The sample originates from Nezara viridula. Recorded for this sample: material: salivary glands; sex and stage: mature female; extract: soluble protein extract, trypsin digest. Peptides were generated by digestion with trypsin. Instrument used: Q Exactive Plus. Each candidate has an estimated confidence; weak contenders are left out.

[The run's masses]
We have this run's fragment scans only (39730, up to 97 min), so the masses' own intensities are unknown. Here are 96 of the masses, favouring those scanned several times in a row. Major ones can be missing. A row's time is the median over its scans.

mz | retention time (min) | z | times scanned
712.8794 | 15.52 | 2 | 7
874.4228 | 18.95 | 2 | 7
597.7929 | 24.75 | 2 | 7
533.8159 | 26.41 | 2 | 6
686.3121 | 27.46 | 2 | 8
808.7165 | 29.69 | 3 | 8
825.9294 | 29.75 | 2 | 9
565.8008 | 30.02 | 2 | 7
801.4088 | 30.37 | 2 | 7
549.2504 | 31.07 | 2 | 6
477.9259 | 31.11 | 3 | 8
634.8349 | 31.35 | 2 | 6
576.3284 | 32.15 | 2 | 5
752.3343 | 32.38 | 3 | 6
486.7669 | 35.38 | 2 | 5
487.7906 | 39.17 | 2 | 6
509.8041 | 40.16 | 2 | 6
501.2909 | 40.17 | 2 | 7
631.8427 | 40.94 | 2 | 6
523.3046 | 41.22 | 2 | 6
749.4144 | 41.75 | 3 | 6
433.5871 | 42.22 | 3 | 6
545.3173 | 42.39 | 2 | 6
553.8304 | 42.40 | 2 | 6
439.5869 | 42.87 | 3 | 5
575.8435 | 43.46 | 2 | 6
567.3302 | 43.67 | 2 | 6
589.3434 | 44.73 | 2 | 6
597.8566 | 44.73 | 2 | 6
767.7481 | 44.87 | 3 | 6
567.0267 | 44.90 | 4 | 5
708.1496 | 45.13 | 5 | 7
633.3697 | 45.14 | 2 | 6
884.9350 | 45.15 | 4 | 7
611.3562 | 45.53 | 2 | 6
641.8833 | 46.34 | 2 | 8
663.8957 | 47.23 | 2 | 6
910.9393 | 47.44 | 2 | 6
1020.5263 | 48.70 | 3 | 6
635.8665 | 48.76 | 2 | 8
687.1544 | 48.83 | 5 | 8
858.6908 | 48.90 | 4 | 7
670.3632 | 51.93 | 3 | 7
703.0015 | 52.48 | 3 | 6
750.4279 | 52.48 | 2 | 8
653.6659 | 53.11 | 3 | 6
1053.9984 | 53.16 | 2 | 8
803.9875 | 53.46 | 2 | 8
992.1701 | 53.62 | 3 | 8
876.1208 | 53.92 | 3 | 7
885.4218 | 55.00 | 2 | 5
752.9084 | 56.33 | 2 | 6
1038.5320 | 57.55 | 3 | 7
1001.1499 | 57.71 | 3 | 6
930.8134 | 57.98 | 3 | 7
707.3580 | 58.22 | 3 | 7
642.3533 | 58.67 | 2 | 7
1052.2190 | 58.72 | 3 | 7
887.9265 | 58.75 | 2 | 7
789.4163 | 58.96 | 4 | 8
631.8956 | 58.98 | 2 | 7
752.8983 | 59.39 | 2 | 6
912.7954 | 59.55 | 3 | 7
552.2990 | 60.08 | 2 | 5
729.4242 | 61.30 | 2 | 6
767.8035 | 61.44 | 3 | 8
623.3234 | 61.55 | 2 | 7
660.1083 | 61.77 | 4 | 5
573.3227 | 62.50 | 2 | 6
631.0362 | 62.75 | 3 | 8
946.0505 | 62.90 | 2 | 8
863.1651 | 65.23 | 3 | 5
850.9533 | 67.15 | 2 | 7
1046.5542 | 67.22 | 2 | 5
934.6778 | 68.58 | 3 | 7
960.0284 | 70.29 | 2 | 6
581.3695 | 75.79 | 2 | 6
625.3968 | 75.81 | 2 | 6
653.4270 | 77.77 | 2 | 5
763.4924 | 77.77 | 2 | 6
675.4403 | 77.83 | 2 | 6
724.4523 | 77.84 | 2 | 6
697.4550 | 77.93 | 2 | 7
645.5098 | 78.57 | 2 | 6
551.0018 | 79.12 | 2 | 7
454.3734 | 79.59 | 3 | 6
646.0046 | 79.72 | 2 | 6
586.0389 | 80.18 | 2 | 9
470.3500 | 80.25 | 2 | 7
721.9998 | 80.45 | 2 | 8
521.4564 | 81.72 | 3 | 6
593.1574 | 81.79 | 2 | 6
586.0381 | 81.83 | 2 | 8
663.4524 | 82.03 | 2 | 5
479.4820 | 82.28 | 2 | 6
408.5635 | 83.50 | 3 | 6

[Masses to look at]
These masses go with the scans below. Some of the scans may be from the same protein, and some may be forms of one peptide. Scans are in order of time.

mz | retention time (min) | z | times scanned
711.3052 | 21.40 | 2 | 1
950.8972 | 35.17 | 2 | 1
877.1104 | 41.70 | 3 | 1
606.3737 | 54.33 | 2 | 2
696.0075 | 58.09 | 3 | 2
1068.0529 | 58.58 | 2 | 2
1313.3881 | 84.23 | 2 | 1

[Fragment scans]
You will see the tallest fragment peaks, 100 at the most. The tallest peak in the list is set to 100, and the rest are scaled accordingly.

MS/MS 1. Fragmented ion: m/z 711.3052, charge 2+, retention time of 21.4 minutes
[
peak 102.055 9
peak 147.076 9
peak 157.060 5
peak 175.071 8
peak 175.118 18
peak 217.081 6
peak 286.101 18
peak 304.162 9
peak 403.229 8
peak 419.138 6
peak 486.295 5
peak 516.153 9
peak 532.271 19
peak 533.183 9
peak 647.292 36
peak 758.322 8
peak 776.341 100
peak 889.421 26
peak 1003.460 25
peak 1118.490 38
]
Peak identities: y6 = 776.341, y9 = 1118.490, y5 = 647.292, y7 = 889.421, y8 = 1003.460, y4 = 532.271, y1 = 175.118, b3-H2O = 286.101, a2 = 147.076, imm E = 102.055, b5-NH3 = 516.153, y2 = 304.162, b5 = 533.183, b2 = 175.071, y6-H2O = 758.322, y3 = 403.229, internal SE = 217.081, b4 = 419.138, b2-H2O = 157.060
First choice: SSEDNIEDEVER
Confidence: 99%

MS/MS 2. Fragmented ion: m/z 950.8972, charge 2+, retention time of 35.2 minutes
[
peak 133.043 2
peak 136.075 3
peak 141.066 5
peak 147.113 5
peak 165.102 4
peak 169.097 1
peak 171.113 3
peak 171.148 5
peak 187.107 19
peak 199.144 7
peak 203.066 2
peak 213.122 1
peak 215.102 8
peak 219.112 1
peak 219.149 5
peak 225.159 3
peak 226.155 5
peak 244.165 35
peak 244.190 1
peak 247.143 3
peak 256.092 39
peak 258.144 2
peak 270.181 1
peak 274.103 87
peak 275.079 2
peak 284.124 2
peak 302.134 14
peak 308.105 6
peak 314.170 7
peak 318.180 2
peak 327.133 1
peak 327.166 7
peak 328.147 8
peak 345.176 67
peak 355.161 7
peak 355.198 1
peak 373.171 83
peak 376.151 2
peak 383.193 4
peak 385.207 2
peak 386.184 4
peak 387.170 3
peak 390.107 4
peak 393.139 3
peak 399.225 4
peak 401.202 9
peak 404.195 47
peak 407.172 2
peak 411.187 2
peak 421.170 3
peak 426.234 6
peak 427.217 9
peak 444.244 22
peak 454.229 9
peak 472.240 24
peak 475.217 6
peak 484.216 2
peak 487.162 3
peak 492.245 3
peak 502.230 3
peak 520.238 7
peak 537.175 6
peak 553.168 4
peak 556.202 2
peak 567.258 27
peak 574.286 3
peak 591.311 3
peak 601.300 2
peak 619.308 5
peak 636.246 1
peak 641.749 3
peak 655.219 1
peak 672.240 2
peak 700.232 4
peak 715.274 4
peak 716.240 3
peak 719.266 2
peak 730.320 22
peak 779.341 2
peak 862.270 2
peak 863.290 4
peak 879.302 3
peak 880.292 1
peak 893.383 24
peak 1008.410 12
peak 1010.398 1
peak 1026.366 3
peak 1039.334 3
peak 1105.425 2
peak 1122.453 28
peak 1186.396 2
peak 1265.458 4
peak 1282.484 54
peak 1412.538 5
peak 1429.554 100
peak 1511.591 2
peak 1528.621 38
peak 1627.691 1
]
Peak identities: none made
First choice: unidentified

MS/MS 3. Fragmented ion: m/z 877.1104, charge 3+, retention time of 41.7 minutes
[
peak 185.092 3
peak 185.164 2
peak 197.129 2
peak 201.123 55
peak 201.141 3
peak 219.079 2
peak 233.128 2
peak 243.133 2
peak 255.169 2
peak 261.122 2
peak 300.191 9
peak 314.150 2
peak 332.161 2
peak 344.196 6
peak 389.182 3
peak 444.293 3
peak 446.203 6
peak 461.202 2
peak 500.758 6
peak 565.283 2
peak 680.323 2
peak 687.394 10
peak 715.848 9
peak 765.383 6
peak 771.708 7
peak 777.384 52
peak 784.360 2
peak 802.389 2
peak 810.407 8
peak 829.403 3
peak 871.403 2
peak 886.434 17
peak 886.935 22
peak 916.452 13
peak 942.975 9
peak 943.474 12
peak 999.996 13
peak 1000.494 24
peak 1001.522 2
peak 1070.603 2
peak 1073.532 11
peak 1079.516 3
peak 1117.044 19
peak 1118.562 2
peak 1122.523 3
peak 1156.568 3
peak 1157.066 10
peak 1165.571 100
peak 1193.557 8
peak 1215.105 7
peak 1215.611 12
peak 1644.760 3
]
Peak identities: y21^2 = 1165.571, b2 = 201.123, y21^3 = 777.384, y18^2 13C = 1000.494, y16^2 13C = 886.935, y20^2 = 1117.044, y16^2 = 886.434, y18^2 = 999.996, y17^2 13C = 943.474, y22^2 13C = 1215.611, y19^2 = 1073.532, y6 = 687.394, y21-NH3^2 = 1157.066, y17^2 = 942.975, b3 = 300.191, y13^2 = 715.848, y22^3 = 810.407, y22^2 = 1215.105, y9^2 = 500.758, y6^2 = 344.196, internal PSFN = 446.203, y14^2 = 765.383, y21-H2O^2 = 1156.568, y15^2 = 829.403, internal PS = 185.092, y12^2 = 680.323, internal PSF = 332.161, internal VP = 197.129, y10^2 = 565.283, internal PSF-H2O = 314.150
First choice: SIVPSFNINQVATEEPTDEGGLRR
Confidence: 99%

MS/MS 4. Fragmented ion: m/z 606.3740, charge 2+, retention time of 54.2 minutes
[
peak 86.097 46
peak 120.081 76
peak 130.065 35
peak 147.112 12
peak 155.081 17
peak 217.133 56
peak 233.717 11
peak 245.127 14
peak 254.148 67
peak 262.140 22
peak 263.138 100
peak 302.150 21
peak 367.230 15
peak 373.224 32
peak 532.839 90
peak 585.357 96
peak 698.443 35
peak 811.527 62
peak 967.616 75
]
Peak identities: y5 = 585.357, y10^2 = 532.839, imm F = 120.081, y9 = 967.616, internal PGV = 254.148, y7 = 811.527, a2 = 217.133, imm L/I = 86.097, y6 = 698.443, y2 = 262.140, b3 = 302.150, internal PG = 155.081, internal PGVL = 367.230, b2 = 245.127, y1 = 147.112
First choice: FPGVLLPLIDK
Confidence: 99%

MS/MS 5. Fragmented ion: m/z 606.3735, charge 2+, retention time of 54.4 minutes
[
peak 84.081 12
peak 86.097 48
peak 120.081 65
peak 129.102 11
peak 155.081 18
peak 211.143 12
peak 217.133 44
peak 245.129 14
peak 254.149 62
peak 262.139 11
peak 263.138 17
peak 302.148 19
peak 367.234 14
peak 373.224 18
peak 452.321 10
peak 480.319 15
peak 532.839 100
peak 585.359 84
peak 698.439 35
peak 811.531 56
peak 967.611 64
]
The same precursor as scan 4 and at about the same time. The peaks in common include scan 4's b2, b3, y2, y5, y6, y7, y9 and y10^2.
Peak identities: y10^2 = 532.839, y5 = 585.359, imm F = 120.081, y9 = 967.611, internal PGV = 254.149, y7 = 811.531, imm L/I = 86.097, a2 = 217.133, y6 = 698.439, b3 = 302.148, internal PG = 155.081, internal PGVLL = 480.319, b2 = 245.129, internal PGVL = 367.234, internal LP = 211.143, imm K-NH3 = 84.081, y2 = 262.139, y1-H2O = 129.102
First choice: FPGVLLPLIDK
Confidence: 99%

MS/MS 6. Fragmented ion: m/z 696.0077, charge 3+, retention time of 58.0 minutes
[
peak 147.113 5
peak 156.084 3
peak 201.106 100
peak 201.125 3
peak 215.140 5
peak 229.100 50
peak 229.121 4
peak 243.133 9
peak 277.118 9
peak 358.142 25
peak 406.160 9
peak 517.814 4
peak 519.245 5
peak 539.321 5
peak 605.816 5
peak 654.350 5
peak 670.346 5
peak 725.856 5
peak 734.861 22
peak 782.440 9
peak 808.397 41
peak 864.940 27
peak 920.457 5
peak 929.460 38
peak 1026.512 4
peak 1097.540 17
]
Peak identities: none made
First choice: none found

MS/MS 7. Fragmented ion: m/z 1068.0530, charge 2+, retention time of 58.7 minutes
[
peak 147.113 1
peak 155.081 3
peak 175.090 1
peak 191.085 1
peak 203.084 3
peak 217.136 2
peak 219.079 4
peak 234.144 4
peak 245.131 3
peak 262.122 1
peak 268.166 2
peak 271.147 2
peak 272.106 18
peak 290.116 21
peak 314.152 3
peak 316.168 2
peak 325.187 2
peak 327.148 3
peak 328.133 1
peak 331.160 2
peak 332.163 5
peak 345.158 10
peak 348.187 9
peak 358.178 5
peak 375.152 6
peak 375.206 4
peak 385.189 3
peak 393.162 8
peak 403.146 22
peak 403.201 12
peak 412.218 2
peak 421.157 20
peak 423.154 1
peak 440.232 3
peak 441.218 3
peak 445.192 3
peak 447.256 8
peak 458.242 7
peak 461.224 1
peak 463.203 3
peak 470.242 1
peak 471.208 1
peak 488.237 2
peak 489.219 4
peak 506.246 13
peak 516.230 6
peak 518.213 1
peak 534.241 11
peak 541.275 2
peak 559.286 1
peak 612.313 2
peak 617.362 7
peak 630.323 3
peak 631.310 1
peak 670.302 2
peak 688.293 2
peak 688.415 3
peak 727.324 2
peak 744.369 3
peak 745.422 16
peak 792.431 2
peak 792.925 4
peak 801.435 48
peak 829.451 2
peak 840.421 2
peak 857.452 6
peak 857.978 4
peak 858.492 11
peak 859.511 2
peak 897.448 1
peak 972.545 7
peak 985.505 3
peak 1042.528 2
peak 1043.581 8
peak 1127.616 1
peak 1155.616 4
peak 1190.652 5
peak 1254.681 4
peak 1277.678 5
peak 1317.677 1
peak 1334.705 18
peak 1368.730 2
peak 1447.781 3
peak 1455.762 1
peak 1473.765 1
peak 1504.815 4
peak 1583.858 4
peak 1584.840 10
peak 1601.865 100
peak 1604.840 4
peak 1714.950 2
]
Peak identities: none made
First choice: unassigned

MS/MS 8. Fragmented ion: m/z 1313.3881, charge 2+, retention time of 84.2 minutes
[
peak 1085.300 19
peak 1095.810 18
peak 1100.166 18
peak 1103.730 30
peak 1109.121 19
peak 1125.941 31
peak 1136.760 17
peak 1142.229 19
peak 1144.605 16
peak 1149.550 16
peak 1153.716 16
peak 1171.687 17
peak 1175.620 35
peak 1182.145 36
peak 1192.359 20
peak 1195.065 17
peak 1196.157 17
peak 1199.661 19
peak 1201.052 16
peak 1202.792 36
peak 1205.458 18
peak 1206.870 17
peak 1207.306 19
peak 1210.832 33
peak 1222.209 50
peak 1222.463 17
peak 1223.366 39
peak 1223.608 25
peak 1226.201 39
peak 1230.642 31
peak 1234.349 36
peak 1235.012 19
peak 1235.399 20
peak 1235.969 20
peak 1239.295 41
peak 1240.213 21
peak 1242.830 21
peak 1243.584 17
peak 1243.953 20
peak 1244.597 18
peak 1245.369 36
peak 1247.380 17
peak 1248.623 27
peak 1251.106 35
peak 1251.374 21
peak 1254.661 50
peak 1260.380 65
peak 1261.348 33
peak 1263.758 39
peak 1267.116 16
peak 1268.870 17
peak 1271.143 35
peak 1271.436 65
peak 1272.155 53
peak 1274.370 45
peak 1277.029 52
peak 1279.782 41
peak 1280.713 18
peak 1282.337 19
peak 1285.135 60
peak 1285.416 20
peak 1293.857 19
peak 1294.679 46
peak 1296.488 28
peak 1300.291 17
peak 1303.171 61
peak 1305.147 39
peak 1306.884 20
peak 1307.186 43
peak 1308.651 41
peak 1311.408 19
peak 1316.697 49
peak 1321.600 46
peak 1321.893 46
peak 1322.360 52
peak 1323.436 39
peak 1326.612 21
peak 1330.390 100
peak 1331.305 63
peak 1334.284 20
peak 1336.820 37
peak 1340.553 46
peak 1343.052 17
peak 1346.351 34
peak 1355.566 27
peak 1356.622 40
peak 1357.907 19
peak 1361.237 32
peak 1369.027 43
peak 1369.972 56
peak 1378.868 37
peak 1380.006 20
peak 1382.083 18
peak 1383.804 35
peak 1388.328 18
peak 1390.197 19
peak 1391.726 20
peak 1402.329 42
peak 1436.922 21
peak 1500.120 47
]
Peak identities: none made
First choice: not identified

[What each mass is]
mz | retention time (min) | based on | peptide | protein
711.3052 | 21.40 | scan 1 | SSEDNIEDEVER | Transcription factor 25 (A0A9P0H0U6)
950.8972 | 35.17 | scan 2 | unknown | -
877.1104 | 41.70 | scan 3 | SIVPSFNINQVATEEPTDEGGLRR | Transcription factor 25 (A0A9P0H0U6)
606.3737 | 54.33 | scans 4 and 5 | FPGVLLPLIDK | Transcription factor 25 (A0A9P0H0U6)
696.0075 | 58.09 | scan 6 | unknown | -
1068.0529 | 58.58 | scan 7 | unknown | -
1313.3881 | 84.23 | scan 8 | unknown | -

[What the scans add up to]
- Scans 1, 3, 4 and 5: 3 peptides of Transcription factor 25 (NEZAVI_LOCUS5203, A0A9P0H0U6). These scans cover residues 106-117, 419-429 and 575-598 of its 637 residues.